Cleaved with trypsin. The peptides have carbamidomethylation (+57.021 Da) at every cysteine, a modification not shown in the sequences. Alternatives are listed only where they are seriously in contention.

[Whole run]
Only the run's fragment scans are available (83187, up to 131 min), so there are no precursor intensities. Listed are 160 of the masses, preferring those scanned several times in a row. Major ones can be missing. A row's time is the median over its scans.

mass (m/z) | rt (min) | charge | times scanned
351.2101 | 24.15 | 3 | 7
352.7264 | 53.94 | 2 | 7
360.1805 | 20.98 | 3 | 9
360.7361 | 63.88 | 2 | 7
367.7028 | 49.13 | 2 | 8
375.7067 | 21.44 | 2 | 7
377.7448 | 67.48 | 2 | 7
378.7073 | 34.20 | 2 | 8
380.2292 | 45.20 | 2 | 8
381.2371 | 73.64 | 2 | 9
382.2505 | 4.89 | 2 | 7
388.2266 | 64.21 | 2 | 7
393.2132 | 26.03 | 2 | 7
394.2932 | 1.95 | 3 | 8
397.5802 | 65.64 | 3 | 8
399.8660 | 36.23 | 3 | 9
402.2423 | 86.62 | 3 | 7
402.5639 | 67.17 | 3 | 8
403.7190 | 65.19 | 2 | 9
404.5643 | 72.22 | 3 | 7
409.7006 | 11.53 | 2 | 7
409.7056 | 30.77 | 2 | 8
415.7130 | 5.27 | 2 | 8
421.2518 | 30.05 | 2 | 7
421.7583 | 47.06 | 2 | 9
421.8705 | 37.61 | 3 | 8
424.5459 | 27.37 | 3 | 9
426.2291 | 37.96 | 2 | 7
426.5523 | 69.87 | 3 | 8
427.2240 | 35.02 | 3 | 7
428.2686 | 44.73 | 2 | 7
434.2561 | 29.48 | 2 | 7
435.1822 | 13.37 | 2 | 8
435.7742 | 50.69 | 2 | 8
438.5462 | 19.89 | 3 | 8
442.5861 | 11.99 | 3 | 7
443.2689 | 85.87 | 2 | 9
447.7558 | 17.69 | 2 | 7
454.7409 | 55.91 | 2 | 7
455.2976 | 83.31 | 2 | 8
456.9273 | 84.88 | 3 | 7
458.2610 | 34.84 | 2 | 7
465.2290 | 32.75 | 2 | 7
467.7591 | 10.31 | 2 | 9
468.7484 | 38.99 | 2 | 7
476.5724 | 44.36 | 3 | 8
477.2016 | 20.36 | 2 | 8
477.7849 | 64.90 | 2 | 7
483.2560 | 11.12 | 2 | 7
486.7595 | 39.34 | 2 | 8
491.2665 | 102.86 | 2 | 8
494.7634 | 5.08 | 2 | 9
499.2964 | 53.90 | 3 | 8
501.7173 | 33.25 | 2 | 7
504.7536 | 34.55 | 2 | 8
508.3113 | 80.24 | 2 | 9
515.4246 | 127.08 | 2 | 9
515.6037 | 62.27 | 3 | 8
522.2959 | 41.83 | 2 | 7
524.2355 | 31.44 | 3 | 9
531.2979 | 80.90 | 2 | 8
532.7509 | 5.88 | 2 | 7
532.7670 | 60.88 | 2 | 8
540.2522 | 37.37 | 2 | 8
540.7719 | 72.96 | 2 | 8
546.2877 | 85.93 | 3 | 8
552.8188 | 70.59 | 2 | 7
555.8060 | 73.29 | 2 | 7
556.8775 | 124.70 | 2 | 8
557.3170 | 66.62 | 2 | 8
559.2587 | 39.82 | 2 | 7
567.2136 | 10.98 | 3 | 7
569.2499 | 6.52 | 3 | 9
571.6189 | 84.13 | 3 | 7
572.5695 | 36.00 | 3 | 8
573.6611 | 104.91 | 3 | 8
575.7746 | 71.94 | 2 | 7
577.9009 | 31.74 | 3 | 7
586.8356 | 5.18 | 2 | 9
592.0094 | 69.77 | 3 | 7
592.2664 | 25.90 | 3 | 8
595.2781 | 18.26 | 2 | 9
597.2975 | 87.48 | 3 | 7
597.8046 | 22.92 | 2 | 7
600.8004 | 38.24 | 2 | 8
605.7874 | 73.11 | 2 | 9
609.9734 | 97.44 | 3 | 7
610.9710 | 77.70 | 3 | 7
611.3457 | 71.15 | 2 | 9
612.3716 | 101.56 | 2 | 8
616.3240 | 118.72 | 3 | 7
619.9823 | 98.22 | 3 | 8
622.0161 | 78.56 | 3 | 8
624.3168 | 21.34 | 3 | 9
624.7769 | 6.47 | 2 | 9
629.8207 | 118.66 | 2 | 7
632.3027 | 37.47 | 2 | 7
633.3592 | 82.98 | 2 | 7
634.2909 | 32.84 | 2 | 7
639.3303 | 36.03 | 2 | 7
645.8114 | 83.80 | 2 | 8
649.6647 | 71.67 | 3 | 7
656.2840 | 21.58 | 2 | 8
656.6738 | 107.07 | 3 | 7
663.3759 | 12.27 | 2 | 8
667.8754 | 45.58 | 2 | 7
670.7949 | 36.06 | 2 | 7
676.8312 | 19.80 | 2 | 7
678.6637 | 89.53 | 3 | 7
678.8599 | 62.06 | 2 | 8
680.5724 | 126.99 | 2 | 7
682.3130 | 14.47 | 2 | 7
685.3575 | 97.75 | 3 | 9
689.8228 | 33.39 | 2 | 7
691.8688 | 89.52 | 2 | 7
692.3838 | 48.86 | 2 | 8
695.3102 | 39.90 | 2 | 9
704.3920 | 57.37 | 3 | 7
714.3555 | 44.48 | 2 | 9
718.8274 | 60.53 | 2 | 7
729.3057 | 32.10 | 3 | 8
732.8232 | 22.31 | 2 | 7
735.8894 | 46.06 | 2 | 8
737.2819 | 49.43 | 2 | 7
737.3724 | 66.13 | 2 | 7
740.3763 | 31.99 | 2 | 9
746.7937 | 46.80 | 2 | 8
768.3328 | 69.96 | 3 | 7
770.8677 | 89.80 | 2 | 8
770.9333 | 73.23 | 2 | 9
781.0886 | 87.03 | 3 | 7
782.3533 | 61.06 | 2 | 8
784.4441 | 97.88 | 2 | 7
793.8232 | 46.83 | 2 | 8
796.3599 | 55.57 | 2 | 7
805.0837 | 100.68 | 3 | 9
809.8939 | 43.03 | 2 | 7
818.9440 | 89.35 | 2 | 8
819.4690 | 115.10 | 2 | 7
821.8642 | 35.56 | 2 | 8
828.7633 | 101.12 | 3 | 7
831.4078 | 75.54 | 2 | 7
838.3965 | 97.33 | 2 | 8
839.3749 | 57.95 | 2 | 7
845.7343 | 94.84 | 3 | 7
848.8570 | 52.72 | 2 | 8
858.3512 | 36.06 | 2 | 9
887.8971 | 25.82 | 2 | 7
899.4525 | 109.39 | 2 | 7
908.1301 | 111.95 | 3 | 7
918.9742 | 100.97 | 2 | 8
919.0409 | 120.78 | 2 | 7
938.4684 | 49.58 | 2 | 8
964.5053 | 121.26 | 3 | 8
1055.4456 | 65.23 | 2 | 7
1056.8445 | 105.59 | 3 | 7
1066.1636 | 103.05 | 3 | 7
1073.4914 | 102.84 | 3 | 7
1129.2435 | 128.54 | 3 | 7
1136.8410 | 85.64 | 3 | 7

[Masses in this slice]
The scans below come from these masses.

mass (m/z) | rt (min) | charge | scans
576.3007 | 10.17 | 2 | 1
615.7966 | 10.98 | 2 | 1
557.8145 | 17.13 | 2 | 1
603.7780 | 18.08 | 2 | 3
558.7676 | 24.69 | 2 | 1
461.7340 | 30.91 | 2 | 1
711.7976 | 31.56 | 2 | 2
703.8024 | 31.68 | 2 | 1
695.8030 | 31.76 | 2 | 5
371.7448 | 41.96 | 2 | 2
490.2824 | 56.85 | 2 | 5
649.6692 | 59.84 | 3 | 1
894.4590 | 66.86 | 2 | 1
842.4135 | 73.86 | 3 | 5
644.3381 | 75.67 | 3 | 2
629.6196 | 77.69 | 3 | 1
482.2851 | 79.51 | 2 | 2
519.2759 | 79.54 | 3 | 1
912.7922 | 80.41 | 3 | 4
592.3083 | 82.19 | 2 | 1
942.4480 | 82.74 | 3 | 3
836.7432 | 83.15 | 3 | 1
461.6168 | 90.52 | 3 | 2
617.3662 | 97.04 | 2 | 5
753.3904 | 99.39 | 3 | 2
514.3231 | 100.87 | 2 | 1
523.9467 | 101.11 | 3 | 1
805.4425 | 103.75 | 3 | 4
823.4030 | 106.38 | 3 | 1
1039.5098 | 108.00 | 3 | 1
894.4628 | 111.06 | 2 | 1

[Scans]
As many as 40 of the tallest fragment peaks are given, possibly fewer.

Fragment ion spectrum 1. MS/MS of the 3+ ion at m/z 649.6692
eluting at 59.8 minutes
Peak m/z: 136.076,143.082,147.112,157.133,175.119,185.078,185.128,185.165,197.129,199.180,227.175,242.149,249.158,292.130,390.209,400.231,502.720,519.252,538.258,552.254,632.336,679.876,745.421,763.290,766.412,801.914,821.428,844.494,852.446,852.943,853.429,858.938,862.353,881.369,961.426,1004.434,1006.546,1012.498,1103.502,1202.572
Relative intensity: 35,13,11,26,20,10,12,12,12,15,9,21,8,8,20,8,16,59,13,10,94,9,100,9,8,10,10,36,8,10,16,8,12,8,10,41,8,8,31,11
ID: AAVAEM(+15.99)KDGDVVLLENTR (99%)
Ion assignments:
143.082: b2
175.119: y1
199.180: int LL-CO
227.175: int LL
242.149: b3
390.209: y3
502.720: b10++
519.252: y4
552.254: b11++
632.336: y5
745.421: y6
821.428: y15-CH4SO++
844.494: y7
853.429: y15++
1004.434: b10
1103.502: b11
1202.572: b12

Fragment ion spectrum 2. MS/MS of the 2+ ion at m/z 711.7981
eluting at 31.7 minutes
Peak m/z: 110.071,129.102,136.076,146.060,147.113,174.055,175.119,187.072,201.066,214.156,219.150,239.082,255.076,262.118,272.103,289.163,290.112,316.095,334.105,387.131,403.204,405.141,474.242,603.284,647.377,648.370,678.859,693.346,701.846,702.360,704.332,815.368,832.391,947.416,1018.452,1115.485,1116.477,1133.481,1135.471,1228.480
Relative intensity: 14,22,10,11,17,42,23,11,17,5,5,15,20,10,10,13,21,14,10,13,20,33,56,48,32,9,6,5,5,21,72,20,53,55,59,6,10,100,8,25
ID: AW(+31.99)DADQTEANNR (90%)
Ion assignments:
175.119: y1
187.072: int DA
262.118: a2
272.103: b2-H2O
289.163: y2
290.112: b2
334.105: int W(+31.99)D
387.131: b3-H2O
403.204: y3
405.141: b3
474.242: y4
603.284: y5
704.332: y6
815.368: y7-NH3
832.391: y7
947.416: y8
1018.452: y9
1133.481: y10

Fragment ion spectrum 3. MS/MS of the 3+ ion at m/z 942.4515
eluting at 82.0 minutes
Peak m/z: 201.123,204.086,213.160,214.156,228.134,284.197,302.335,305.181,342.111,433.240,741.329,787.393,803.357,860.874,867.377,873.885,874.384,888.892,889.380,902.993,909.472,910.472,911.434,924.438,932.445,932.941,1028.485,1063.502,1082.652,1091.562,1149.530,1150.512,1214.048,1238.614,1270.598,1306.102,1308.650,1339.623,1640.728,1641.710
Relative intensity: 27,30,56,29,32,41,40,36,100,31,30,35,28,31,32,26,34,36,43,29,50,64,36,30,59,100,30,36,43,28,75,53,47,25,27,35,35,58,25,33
ID: TVDKSTGKPTLYNVSLVM(+15.99)SDTAGTCY via the M+1 peak (30%); else TVDKSTGKPTLYN(+0.98)VSLVM(+15.99)SDTAGTCY (25%); else something unlisted (45%)
Ion assignments for the first candidate:
201.123: b2
342.111: y2

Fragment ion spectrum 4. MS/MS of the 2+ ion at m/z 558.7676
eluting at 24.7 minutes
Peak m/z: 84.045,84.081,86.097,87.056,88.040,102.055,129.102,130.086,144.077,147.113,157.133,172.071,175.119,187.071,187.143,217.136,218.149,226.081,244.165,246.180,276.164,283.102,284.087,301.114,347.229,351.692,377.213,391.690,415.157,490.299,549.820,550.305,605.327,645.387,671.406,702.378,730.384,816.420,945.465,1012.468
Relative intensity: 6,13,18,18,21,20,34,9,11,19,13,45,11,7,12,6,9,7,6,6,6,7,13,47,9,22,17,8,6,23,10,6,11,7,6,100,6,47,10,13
ID: NGENPDLTTR (99%)
Ion assignments:
84.045: imm. E-H2O
86.097: imm. L/I
87.056: a1
88.040: imm. D
102.055: imm. E
144.077: a2
172.071: b2
175.119: y1
187.071: int GE
276.164: y2
283.102: b3-H2O
284.087: b3-NH3
301.114: b3
351.692: y6++
377.213: y3
415.157: b4
490.299: y4
605.327: y5
702.378: y6
816.420: y7
945.465: y8

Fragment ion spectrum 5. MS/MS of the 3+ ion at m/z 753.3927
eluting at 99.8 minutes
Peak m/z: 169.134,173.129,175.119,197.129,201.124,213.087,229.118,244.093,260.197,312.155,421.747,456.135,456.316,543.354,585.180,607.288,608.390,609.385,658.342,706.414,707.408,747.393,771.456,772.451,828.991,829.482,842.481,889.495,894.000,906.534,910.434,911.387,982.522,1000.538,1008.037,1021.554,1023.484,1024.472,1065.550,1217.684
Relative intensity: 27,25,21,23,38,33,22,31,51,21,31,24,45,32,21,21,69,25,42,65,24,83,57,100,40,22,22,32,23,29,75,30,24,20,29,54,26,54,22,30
ID: QDNDEIGRIPVDSIYSPVLK (99%)
Ion assignments:
169.134: int PV-CO
173.129: int SI-CO
197.129: int PV
201.124: int SI
244.093: b2
260.197: y2
312.155: int PVD
456.135: b4-NH3
456.316: y4
543.354: y5
585.180: b5-NH3
706.414: y6
747.393: p-H2O+++
772.451: y14++
828.991: y15++
889.495: y8-NH3
906.534: y8
911.387: b8-NH3
1008.037: y18++
1021.554: y9
1023.484: b9-H2O
1024.472: b9-NH3
1065.550: y19++
1217.684: y11

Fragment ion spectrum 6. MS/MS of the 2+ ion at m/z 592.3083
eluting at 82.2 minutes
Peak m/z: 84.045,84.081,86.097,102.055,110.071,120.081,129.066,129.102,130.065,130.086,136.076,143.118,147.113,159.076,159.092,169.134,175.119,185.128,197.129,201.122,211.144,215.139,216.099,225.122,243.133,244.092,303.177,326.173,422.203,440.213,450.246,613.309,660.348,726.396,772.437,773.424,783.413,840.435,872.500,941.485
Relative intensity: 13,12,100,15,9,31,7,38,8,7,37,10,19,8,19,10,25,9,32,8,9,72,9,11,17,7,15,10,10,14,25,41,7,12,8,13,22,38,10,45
ID: ELTGGLYFGAR (99%)
Ion assignments:
84.045: imm. E-H2O
86.097: imm. L/I
102.055: a1
120.081: imm. F
129.066: int GA
136.076: imm. Y
159.076: int TG
175.119: y1
215.139: a2
216.099: int TGG
225.122: b2-H2O
243.133: b2
303.177: y3
326.173: b3-H2O
440.213: b5-H2O
450.246: y4
613.309: y5
726.396: y6
783.413: y7
840.435: y8
941.485: y9

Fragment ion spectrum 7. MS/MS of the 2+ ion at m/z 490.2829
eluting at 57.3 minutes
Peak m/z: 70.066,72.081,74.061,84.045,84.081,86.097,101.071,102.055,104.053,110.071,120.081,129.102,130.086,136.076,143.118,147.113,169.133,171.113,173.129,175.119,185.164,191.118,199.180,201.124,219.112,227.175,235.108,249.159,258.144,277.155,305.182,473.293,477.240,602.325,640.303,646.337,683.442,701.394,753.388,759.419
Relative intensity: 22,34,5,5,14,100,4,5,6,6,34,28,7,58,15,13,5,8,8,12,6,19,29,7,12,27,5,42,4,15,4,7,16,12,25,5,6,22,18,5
ID: LLIYGASSR (75%); else something unlisted (25%)
Ion assignments:
86.097: imm. L/I
136.076: imm. Y
175.119: y1
199.180: a2
227.175: b2
249.159: int IY-CO
277.155: int IY
477.240: y5
640.303: y6
753.388: y7

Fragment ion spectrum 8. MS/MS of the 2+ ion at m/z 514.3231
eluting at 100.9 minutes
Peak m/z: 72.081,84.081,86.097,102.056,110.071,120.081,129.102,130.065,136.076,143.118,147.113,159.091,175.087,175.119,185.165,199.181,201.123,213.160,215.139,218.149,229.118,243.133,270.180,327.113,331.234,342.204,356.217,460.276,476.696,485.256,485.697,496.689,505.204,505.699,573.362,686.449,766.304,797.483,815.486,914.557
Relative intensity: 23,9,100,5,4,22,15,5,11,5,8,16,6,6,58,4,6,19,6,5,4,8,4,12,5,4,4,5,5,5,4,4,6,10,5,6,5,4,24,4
ID: LVELLELAK (99%)
Ion assignments:
72.081: imm. V
84.081: imm. K-NH3
86.097: imm. L/I
102.056: imm. E
129.102: y1-H2O
147.113: y1
185.165: a2
201.123: y2-NH3
213.160: b2
215.139: int EL-CO
218.149: y2
229.118: int VE
243.133: int EL
331.234: y3
342.204: b3
356.217: int ELL
460.276: y4
573.362: y5
686.449: y6
797.483: y7-H2O
815.486: y7
914.557: y8

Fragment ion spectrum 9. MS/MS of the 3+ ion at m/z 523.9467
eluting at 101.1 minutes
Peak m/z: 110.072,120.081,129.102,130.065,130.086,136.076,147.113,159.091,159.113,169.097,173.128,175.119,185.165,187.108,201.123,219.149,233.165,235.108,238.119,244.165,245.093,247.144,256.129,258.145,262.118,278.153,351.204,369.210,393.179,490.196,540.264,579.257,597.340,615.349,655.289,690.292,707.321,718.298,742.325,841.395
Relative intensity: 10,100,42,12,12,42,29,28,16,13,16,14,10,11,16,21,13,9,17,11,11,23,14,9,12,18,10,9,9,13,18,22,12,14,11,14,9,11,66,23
ID: VFIPASLVSDTYEK via the M+1 peak (99%)
Ion assignments:
120.081: imm. F
129.102: y1-H2O
130.086: y1-NH3
136.076: imm. Y
147.113: y1
159.113: int VS-CO
169.097: int PA
173.128: int SL-CO
187.108: int VS
201.123: int SL
219.149: a2
238.119: int PAS-H2O
247.144: b2
256.129: int PAS
258.145: y2-H2O
369.210: int IPAS
540.264: y4
597.340: b6-H2O
615.349: b6
655.289: y5
742.325: y6
841.395: y7

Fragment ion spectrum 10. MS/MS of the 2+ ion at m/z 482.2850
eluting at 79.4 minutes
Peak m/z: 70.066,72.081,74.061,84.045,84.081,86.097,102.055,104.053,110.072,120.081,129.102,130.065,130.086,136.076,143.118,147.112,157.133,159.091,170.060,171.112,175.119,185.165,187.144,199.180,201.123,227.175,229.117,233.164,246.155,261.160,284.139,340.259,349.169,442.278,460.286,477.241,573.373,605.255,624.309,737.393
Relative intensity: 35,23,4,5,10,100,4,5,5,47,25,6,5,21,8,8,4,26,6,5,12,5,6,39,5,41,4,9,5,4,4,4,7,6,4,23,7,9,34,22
ID: IILHPENK (45%); else something unlisted (55%)
Ion assignments:
70.066: imm. P
84.045: imm. E-H2O
84.081: imm. K-NH3
86.097: imm. L/I
102.055: imm. E
110.072: imm. H
129.102: y1-H2O
130.086: y1-NH3
147.112: y1
199.180: a2
227.175: b2
340.259: b3
624.309: y5
737.393: y6

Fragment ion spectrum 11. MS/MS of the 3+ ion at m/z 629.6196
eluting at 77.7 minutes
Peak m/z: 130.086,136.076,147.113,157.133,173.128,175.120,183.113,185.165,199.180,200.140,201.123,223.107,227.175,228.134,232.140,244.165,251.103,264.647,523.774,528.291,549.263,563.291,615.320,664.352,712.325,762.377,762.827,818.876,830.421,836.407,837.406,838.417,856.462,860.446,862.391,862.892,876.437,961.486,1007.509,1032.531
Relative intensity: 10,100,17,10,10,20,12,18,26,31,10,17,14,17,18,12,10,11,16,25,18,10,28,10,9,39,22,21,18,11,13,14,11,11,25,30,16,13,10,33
ID: YSISNTAEYGDYVTGPK, carrying a sodium ion in place of a proton (+21.982 Da) at an undetermined site (40%); else something unlisted (60%)
Ion assignments:
130.086: y1-NH3
136.076: imm. Y
147.113: y1
223.107: a2
244.165: y2
251.103: b2
818.876: y15++
836.407: y8
862.391: y16++
862.892: y16++ isotope

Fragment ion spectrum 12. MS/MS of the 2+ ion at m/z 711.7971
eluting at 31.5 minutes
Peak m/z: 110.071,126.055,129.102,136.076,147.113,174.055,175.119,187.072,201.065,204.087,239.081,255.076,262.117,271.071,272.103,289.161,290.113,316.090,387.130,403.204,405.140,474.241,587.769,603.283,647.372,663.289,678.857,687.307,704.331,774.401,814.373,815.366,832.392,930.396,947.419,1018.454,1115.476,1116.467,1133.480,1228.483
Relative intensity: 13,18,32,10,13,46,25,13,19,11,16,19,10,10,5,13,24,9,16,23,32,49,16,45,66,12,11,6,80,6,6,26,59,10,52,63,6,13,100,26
The same precursor as scan 2 and at about the same time. Recurring here: that scan's y3, y4, y5, y6, y7, y8, y9 and y10.
ID: AW(+31.99)DADQTEANNR (90%)
Ion assignments:
175.119: y1
187.072: int DA
262.117: a2
272.103: b2-H2O
289.161: y2
290.113: b2
387.130: b3-H2O
403.204: y3
405.140: b3
474.241: y4
603.283: y5
687.307: y6-NH3
704.331: y6
814.373: y7-H2O
815.366: y7-NH3
832.392: y7
930.396: y8-NH3
947.419: y8
1018.454: y9
1115.476: y10-H2O
1133.480: y10

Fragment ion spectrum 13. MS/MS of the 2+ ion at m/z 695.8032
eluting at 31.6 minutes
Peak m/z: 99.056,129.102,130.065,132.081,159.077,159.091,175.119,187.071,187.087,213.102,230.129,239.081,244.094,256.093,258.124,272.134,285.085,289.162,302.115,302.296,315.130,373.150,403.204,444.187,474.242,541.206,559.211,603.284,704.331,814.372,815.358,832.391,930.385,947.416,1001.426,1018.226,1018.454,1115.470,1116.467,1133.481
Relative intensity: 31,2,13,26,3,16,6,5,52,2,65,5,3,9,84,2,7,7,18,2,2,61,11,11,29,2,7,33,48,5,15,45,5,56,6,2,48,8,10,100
Compared with scan 12, this peptide measures about 31.99 Da lighter. Recurring here: that scan's y3, y4, y5, y6, y7, y8, y9 and y10. Moved by the same mass: scan 12's b2 to 258.124, b3 to 373.150.
ID: AWDADQTEANNR (99%)
Ion assignments:
159.077: int DA-CO
159.091: imm. W
175.119: y1
187.071: int DA
230.129: a2
244.094: int DQ
258.124: b2
272.134: y2-NH3
289.162: y2
302.115: int WD
315.130: int ADQ
373.150: b3
403.204: y3
444.187: b4
474.242: y4
541.206: b5-H2O
559.211: b5
603.284: y5
704.331: y6
814.372: y7-H2O
815.358: y7-NH3
832.391: y7
930.385: y8-NH3
947.416: y8
1001.426: y9-NH3
1018.454: y9
1115.470: y10-H2O
1116.467: y10-H2O isotope
1133.481: y10

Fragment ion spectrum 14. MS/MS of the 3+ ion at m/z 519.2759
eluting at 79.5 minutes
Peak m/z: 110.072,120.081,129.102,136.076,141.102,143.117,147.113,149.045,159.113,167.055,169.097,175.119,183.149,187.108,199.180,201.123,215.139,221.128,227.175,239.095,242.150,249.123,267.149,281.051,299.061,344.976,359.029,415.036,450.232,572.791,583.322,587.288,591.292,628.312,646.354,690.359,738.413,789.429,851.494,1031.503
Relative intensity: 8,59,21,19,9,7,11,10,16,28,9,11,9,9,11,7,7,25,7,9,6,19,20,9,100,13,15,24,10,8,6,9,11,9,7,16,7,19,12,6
ID: no peptide assigned

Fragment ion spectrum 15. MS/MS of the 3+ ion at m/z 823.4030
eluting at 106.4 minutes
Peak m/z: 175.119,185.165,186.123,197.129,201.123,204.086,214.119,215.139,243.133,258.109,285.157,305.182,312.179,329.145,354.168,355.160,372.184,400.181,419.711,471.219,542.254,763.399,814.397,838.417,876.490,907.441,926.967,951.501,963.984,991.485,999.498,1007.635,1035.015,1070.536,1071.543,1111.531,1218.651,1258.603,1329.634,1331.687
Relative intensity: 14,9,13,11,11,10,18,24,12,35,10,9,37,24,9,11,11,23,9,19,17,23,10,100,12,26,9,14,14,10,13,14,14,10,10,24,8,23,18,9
ID: AADAAAAIGEGLQAFCIPGSVADHR (99%)
Ion assignments:
175.119: y1
214.119: int AAA
258.109: b3
285.157: int AAAA
312.179: y2
329.145: b4
400.181: b5
419.711: y8++
471.219: b6
542.254: b7
814.397: y15++
838.417: y8
907.441: y17++
951.501: y9
963.984: y18++
999.498: y19++
1035.015: y20++
1070.536: y21++
1111.531: y10
1258.603: y11
1329.634: y12

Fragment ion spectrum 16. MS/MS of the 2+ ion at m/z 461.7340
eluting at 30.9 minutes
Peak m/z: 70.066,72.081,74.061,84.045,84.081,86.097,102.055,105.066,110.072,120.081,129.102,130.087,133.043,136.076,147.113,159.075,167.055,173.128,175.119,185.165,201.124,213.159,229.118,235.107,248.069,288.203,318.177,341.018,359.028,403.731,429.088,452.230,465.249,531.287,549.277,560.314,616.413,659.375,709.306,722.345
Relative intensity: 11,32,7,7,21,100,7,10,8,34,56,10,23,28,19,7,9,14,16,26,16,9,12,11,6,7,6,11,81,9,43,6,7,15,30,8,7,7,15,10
ID: LSGEAFGGGK (90%)
Ion assignments:
84.045: imm. E-H2O
84.081: imm. K-NH3
86.097: imm. L/I
102.055: imm. E
120.081: imm. F
129.102: y1-H2O
130.087: y1-NH3
147.113: y1
173.128: a2
201.124: b2
318.177: y4
465.249: y5
722.345: y8

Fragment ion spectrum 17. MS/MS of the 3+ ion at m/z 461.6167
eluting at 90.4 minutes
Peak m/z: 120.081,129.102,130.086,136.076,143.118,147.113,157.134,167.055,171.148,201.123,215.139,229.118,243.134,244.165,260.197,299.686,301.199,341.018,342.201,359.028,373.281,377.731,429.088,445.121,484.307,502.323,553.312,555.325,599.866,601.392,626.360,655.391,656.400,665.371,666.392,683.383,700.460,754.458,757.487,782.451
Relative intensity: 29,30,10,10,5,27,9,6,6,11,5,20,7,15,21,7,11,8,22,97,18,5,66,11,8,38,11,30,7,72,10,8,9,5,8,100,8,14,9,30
ID: LLDGVAGRVLELK (70%); else something unlisted (30%)
Ion assignments:
129.102: y1-H2O
130.086: y1-NH3
147.113: y1
260.197: y2
301.199: y5++
342.201: b3
484.307: y4-H2O
502.323: y4
601.392: y5
754.458: a8
757.487: y6
782.451: b8

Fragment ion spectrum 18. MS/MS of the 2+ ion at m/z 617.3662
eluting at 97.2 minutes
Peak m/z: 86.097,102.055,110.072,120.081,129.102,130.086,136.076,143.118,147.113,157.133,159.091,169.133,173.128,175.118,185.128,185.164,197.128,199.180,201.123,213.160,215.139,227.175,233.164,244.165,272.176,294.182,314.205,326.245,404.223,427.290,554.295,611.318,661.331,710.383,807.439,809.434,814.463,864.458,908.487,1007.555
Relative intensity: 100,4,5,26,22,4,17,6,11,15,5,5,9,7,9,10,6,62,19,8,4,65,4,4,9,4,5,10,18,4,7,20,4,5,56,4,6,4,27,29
ID: ILVTPVGPYFK (99%)
Ion assignments:
86.097: imm. L/I
120.081: imm. F
129.102: y1-H2O
130.086: y1-NH3
136.076: imm. Y
147.113: y1
169.133: int PV-CO
173.128: int VT-CO
185.164: int LV-CO
197.128: int PV
199.180: a2
201.123: int VT
213.160: int LV
227.175: b2
294.182: y2
314.205: int LVT
326.245: b3
404.223: y7++
427.290: b4
554.295: y4
611.318: y5
661.331: int PVGPYF
710.383: y6
807.439: y7
908.487: y8
1007.555: y9

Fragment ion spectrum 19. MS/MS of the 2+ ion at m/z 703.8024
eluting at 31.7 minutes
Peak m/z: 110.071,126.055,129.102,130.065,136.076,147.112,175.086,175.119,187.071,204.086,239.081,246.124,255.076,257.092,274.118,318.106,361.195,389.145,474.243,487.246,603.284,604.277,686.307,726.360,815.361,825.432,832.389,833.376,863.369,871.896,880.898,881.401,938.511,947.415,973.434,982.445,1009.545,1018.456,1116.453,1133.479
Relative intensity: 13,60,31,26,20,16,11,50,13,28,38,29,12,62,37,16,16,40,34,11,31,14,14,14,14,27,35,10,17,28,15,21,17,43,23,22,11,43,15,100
Against scan 13, this peptide measures about 16.00 Da heavier. Shared peaks include scan 13's y1, y4, y5, y7, y8, y9 and y10. Moved by the same mass: that scan's b2 to 274.118, b3 to 389.145.
ID: AW(+15.99)DADQTEANNR (75%); else something unlisted (25%)
Ion assignments:
175.119: y1
187.071: int DA
246.124: a2
274.118: b2
318.106: int W(+15.99)D
389.145: b3
474.243: y4
603.284: y5
815.361: y7-NH3
832.389: y7
947.415: y8
1018.456: y9
1116.453: y10-NH3
1133.479: y10

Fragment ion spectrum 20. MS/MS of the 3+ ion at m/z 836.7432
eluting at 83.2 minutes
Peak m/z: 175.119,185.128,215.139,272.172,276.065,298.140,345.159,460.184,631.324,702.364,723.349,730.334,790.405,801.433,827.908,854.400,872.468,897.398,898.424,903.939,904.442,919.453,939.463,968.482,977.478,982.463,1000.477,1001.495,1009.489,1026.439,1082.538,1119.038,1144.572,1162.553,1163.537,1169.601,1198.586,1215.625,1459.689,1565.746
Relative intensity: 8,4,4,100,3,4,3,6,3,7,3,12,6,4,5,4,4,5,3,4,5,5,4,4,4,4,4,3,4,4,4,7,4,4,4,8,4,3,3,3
ID: IACDLVDEGHKTPAEAVAMIDPR (99%)
Ion assignments:
175.119: y1
185.128: b2
272.172: y2
276.065: int CD
298.140: int PAE
345.159: b3
460.184: b4
631.324: y5
702.364: y6
801.433: y7
854.400: b16++
872.468: y8
903.939: b17++
904.442: b17++ isotope
939.463: b18++
968.482: y18++
1001.495: y9
1082.538: y20++
1119.038: b21++
1162.553: y21++
1169.601: y11

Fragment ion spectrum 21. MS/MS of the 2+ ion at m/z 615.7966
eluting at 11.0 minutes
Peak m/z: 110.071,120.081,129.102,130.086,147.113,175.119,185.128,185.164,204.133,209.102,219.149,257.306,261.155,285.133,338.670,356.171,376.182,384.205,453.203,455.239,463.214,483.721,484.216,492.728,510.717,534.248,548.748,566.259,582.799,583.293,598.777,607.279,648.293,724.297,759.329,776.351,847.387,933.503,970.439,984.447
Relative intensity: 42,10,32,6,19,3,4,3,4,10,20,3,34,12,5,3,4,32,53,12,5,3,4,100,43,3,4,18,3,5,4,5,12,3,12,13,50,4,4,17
ID: VFHAQNASDGGK (99%)
Ion assignments:
110.071: imm. H
120.081: imm. F
129.102: y1-H2O
130.086: y1-NH3
147.113: y1
204.133: y2
209.102: int HA
219.149: a2
261.155: y3
285.133: int FH
356.171: int FHA
376.182: y4
384.205: b3
455.239: b4
463.214: y5
483.721: y10-H2O++
484.216: y10-NH3++
492.728: y10++
534.248: y6
566.259: y11++
583.293: b5
607.279: p-NH3++
648.293: y7
759.329: y8-NH3
776.351: y8
847.387: y9
970.439: b9
984.447: y10

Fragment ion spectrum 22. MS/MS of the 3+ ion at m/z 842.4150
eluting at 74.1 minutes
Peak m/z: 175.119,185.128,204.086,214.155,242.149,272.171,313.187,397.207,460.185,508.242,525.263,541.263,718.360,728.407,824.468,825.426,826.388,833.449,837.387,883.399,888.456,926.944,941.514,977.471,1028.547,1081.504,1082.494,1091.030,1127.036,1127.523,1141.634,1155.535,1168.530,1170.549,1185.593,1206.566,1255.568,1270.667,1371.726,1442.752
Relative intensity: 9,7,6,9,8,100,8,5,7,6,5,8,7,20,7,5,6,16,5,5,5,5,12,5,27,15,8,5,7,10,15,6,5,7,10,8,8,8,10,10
ID: IACDLVDEGHKTPAEAVAM(+15.99)IDPR via the M+1 peak (90%)
Ion assignments:
175.119: y1
185.128: b2
242.149: int AVA
272.171: y2
460.185: b4
718.360: y6
888.456: y8
926.944: y17++
1127.036: b21++
1170.549: y21++
1185.593: y11

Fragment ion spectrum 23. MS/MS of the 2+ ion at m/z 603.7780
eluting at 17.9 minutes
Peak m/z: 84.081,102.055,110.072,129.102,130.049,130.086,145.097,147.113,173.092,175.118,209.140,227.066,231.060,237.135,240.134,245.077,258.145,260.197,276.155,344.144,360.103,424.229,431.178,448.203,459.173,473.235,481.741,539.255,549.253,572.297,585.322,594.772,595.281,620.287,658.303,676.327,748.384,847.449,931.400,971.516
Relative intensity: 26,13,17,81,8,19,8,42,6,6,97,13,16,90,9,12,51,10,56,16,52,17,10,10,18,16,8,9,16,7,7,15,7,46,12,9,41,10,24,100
ID: EDDSDKLQEK (99%)
Ion assignments:
84.081: imm. K-NH3
102.055: a1
129.102: y1-H2O
130.086: y1-NH3
147.113: y1
227.066: b2-H2O
245.077: b2
258.145: y2-H2O
276.155: y2
360.103: b3
424.229: y7++
481.741: y8++
539.255: y9++
594.772: p-H2O++
847.449: y7
931.400: b8

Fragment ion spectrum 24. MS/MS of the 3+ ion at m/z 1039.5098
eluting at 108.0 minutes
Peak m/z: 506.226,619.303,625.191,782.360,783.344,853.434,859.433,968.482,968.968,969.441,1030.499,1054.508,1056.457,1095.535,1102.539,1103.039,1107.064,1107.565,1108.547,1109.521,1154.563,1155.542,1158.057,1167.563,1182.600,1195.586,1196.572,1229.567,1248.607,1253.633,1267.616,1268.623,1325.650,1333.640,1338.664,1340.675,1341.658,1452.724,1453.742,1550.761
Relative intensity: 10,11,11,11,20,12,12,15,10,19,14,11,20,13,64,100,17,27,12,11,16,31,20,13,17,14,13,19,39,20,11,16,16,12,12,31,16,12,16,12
ID: AVYDGIYQPGN(+0.98)PLSDEDGFRTDVLNMVK via the M+2 peak (45%); else AVYDGIYQPGNPLSDEDGFRTDVLN(+0.98)MVK via the M+2 peak (35%); else AVYDGIYQPGNPLSDEDGFRTDVLNMVK via the M+3 peak (5%); else something unlisted (15%)
Ion assignments for the first candidate:
506.226: b5
619.303: b6
782.360: b7
968.482: y17++
1054.508: y19++
1103.039: y20++
1158.057: y21-H2O++
1248.607: y22++
1333.640: y24++

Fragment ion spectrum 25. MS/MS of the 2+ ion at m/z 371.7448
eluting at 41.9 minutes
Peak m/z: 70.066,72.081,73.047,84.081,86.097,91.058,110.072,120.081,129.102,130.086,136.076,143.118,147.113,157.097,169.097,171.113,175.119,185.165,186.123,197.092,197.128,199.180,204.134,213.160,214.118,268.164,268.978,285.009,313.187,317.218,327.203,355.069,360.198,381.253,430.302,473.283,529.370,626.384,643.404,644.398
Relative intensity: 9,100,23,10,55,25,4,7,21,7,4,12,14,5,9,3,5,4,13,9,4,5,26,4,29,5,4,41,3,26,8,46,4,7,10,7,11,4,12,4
ID: VNVIIGK (95%)
Ion assignments:
72.081: imm. V
84.081: imm. K-NH3
86.097: imm. L/I
129.102: y1-H2O
130.086: y1-NH3
143.118: int IG-CO
147.113: y1
171.113: int IG
185.165: int VI-CO
186.123: a2
197.092: b2-NH3
204.134: y2
213.160: int VI
214.118: b2
313.187: b3
317.218: y3
327.203: int NVI
430.302: y4
529.370: y5
626.384: y6-NH3

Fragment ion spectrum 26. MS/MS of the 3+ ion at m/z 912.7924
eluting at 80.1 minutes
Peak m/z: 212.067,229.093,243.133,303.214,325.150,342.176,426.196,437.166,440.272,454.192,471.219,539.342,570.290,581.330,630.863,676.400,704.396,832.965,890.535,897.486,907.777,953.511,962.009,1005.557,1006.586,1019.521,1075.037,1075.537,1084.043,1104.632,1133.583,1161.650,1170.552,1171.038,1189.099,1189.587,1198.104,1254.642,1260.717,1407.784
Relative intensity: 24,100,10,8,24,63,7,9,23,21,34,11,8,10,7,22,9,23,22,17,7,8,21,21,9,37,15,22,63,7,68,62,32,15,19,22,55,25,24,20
ID: NNLEVEDEEGSLFVGVDTIHVHKR (99%)
Ion assignments:
212.067: b2-NH3
229.093: b2
243.133: int LE
303.214: y2
325.150: b3-NH3
342.176: b3
440.272: y3
454.192: b4-NH3
471.219: b4
539.342: y4
570.290: b5
581.330: y10++
630.863: y11++
676.400: y5
704.396: y12++
832.965: y15++
890.535: y7
897.486: y16++
962.009: y17++
1005.557: y8
1019.521: y18++
1075.037: y19-H2O++
1075.537: y19-NH3++
1084.043: y19++
1104.632: y9
1133.583: y20++
1161.650: y10
1189.099: y21-H2O++
1189.587: y21-NH3++
1198.104: y21++
1254.642: y22++
1260.717: y11
1407.784: y12

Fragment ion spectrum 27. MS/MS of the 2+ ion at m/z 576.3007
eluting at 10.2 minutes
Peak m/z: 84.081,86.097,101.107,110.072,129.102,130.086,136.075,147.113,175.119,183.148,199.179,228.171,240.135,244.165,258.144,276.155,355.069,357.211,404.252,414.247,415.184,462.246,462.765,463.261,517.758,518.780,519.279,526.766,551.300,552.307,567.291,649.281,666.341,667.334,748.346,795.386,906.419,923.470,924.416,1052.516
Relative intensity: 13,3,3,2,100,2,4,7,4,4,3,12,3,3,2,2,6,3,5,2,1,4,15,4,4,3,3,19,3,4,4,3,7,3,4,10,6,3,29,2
ID: VKEEFDKEK (99%)
Ion assignments:
84.081: imm. K-NH3
101.107: imm. K
129.102: y1-H2O
130.086: y1-NH3
147.113: y1
228.171: b2
258.144: y2-H2O
276.155: y2
357.211: b3
404.252: y3
517.758: y8-H2O++
519.279: y4
526.766: y8++
567.291: p-H2O++
666.341: y5
748.346: b6
795.386: y6
906.419: y7-H2O
924.416: y7
1052.516: y8

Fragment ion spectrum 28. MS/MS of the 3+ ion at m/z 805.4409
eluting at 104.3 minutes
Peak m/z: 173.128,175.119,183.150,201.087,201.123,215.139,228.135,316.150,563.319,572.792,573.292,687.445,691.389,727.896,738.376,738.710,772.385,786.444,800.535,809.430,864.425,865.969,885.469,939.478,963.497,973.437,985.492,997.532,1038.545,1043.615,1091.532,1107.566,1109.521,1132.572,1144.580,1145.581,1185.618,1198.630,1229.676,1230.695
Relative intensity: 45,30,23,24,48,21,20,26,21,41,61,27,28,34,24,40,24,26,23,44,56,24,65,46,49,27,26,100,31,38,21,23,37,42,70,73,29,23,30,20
ID: AAGLTDKDIPTTWDQLLEVAKK via the M+1 peak (90%)
Ion assignments:
687.445: y6
772.385: b8
800.535: y7
885.469: b9
1043.615: y9
1229.676: y10

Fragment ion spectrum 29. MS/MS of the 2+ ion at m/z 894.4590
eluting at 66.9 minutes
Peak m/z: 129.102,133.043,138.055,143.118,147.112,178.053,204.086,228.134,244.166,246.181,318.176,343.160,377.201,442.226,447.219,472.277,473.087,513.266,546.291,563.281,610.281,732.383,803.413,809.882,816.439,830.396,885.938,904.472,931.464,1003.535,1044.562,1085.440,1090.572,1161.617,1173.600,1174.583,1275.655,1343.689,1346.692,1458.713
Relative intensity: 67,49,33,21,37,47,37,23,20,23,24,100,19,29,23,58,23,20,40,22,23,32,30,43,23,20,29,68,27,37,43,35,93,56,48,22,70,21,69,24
ID: VGADVANASVTASVVENGK (99%)
Ion assignments:
129.102: a2
147.112: y1
228.134: b3
318.176: y3
343.160: b4
442.226: b5
447.219: y4
513.266: b6
546.291: y5
610.281: b7-NH3
732.383: y7
803.413: y8
885.938: p-NH3++
904.472: y9
1003.535: y10
1090.572: y11
1161.617: y12
1275.655: y13
1346.692: y14

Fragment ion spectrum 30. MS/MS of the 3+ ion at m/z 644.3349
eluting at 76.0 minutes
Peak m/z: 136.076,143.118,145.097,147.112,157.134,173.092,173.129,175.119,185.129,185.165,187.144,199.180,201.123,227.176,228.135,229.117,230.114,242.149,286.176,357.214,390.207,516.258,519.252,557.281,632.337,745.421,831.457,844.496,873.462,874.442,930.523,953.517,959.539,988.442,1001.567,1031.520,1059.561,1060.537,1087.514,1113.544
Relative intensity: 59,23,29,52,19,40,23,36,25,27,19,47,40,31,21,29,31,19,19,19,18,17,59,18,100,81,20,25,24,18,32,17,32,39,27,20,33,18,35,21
Relative to scan 1, this peptide measures about 16.00 Da lighter. The peaks in common include that scan's b3, y1, y3, y4, y5, y6 and y7. Moved by the same mass: scan 1's b10 to 988.442, b11 to 1087.514.
ID: AAVAEMKDGDVVLLENTR (90%)
Ion assignments:
175.119: y1
242.149: b3
390.207: y3
519.252: y4
632.337: y5
745.421: y6
844.496: y7
988.442: b10
1087.514: b11

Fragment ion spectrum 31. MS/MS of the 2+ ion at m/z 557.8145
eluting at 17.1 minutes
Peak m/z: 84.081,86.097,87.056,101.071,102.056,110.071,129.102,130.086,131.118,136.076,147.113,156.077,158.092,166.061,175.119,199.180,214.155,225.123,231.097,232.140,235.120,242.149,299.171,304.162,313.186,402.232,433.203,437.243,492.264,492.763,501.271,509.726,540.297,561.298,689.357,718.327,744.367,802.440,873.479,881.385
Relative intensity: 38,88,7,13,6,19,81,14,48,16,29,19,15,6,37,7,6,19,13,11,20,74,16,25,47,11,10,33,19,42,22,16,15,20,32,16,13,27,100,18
ID: LQALQKEER (99%)
Ion assignments:
84.081: imm. K-NH3
86.097: imm. L/I
101.071: imm. Q
102.056: imm. E
158.092: y1-NH3
175.119: y1
214.155: a2
225.123: b2-NH3
242.149: b2
304.162: y2
313.186: b3
433.203: y3
437.243: y7++
492.264: y8-H2O++
492.763: y8-NH3++
501.271: y8++
561.298: y4
689.357: y5
802.440: y6
873.479: y7

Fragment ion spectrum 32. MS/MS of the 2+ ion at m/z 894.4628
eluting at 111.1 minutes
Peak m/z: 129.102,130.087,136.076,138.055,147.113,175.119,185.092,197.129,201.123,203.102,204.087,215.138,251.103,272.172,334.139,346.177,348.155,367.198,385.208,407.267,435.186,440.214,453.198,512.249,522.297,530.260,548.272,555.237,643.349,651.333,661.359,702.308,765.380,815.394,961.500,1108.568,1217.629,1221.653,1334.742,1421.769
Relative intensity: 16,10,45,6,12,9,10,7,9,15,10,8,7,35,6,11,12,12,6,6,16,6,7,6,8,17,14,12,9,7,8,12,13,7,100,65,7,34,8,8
ID: TTYSLLFPVNEDFLK via the M+1 peak (99%)
Ion assignments:
129.102: y1-H2O
130.087: y1-NH3
136.076: imm. Y
147.113: y1
185.092: b2-H2O
197.129: int PV
201.123: int SL
203.102: b2
251.103: int YS
348.155: b3-H2O
407.267: y3
435.186: b4-H2O
440.214: int PVNE
453.198: b4
522.297: y4
548.272: b5-H2O
555.237: int PVNED
651.333: y5
661.359: b6-H2O
702.308: int PVNEDF
765.380: y6
961.500: y8
1108.568: y9
1221.653: y10
1334.742: y11
1421.769: y12

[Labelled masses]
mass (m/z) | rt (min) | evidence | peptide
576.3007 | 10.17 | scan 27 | VKEEFDKEK
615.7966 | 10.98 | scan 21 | VFHAQNASDGGK
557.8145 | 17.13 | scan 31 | LQALQKEER
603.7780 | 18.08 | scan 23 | EDDSDKLQEK
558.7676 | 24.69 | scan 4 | NGENPDLTTR
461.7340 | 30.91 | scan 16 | LSGEAFGGGK
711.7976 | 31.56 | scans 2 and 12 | AW(+31.99)DADQTEANNR
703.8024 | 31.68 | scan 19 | AW(+15.99)DADQTEANNR (uncertain)
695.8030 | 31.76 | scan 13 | AWDADQTEANNR
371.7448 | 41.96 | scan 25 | VNVIIGK
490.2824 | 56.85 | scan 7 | LLIYGASSR (uncertain)
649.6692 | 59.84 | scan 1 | AAVAEM(+15.99)KDGDVVLLENTR
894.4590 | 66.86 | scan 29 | VGADVANASVTASVVENGK
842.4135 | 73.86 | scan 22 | IACDLVDEGHKTPAEAVAM(+15.99)IDPR via the M+1 peak
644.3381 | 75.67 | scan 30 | AAVAEMKDGDVVLLENTR
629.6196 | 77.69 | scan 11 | YSISNTAEYGDYVTGPK, carrying a sodium ion in place of a proton (+21.982 Da) at an undetermined site (only a guess)
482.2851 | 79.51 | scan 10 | IILHPENK (only a guess)
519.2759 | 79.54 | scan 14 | no label
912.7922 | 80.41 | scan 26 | NNLEVEDEEGSLFVGVDTIHVHKR
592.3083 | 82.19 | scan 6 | ELTGGLYFGAR
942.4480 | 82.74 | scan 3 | TVDKSTGKPTLYNVSLVM(+15.99)SDTAGTCY via the M+1 peak (only a guess)
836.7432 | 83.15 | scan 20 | IACDLVDEGHKTPAEAVAMIDPR
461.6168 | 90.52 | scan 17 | LLDGVAGRVLELK (uncertain)
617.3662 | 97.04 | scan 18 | ILVTPVGPYFK
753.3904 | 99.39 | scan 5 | QDNDEIGRIPVDSIYSPVLK
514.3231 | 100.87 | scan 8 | LVELLELAK
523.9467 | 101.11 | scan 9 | VFIPASLVSDTYEK via the M+1 peak
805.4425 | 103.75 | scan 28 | AAGLTDKDIPTTWDQLLEVAKK via the M+1 peak
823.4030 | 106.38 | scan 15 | AADAAAAIGEGLQAFCIPGSVADHR
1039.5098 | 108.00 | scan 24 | AVYDGIYQPGN(+0.98)PLSDEDGFRTDVLNMVK via the M+2 peak (uncertain)
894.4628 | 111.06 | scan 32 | TTYSLLFPVNEDFLK via the M+1 peak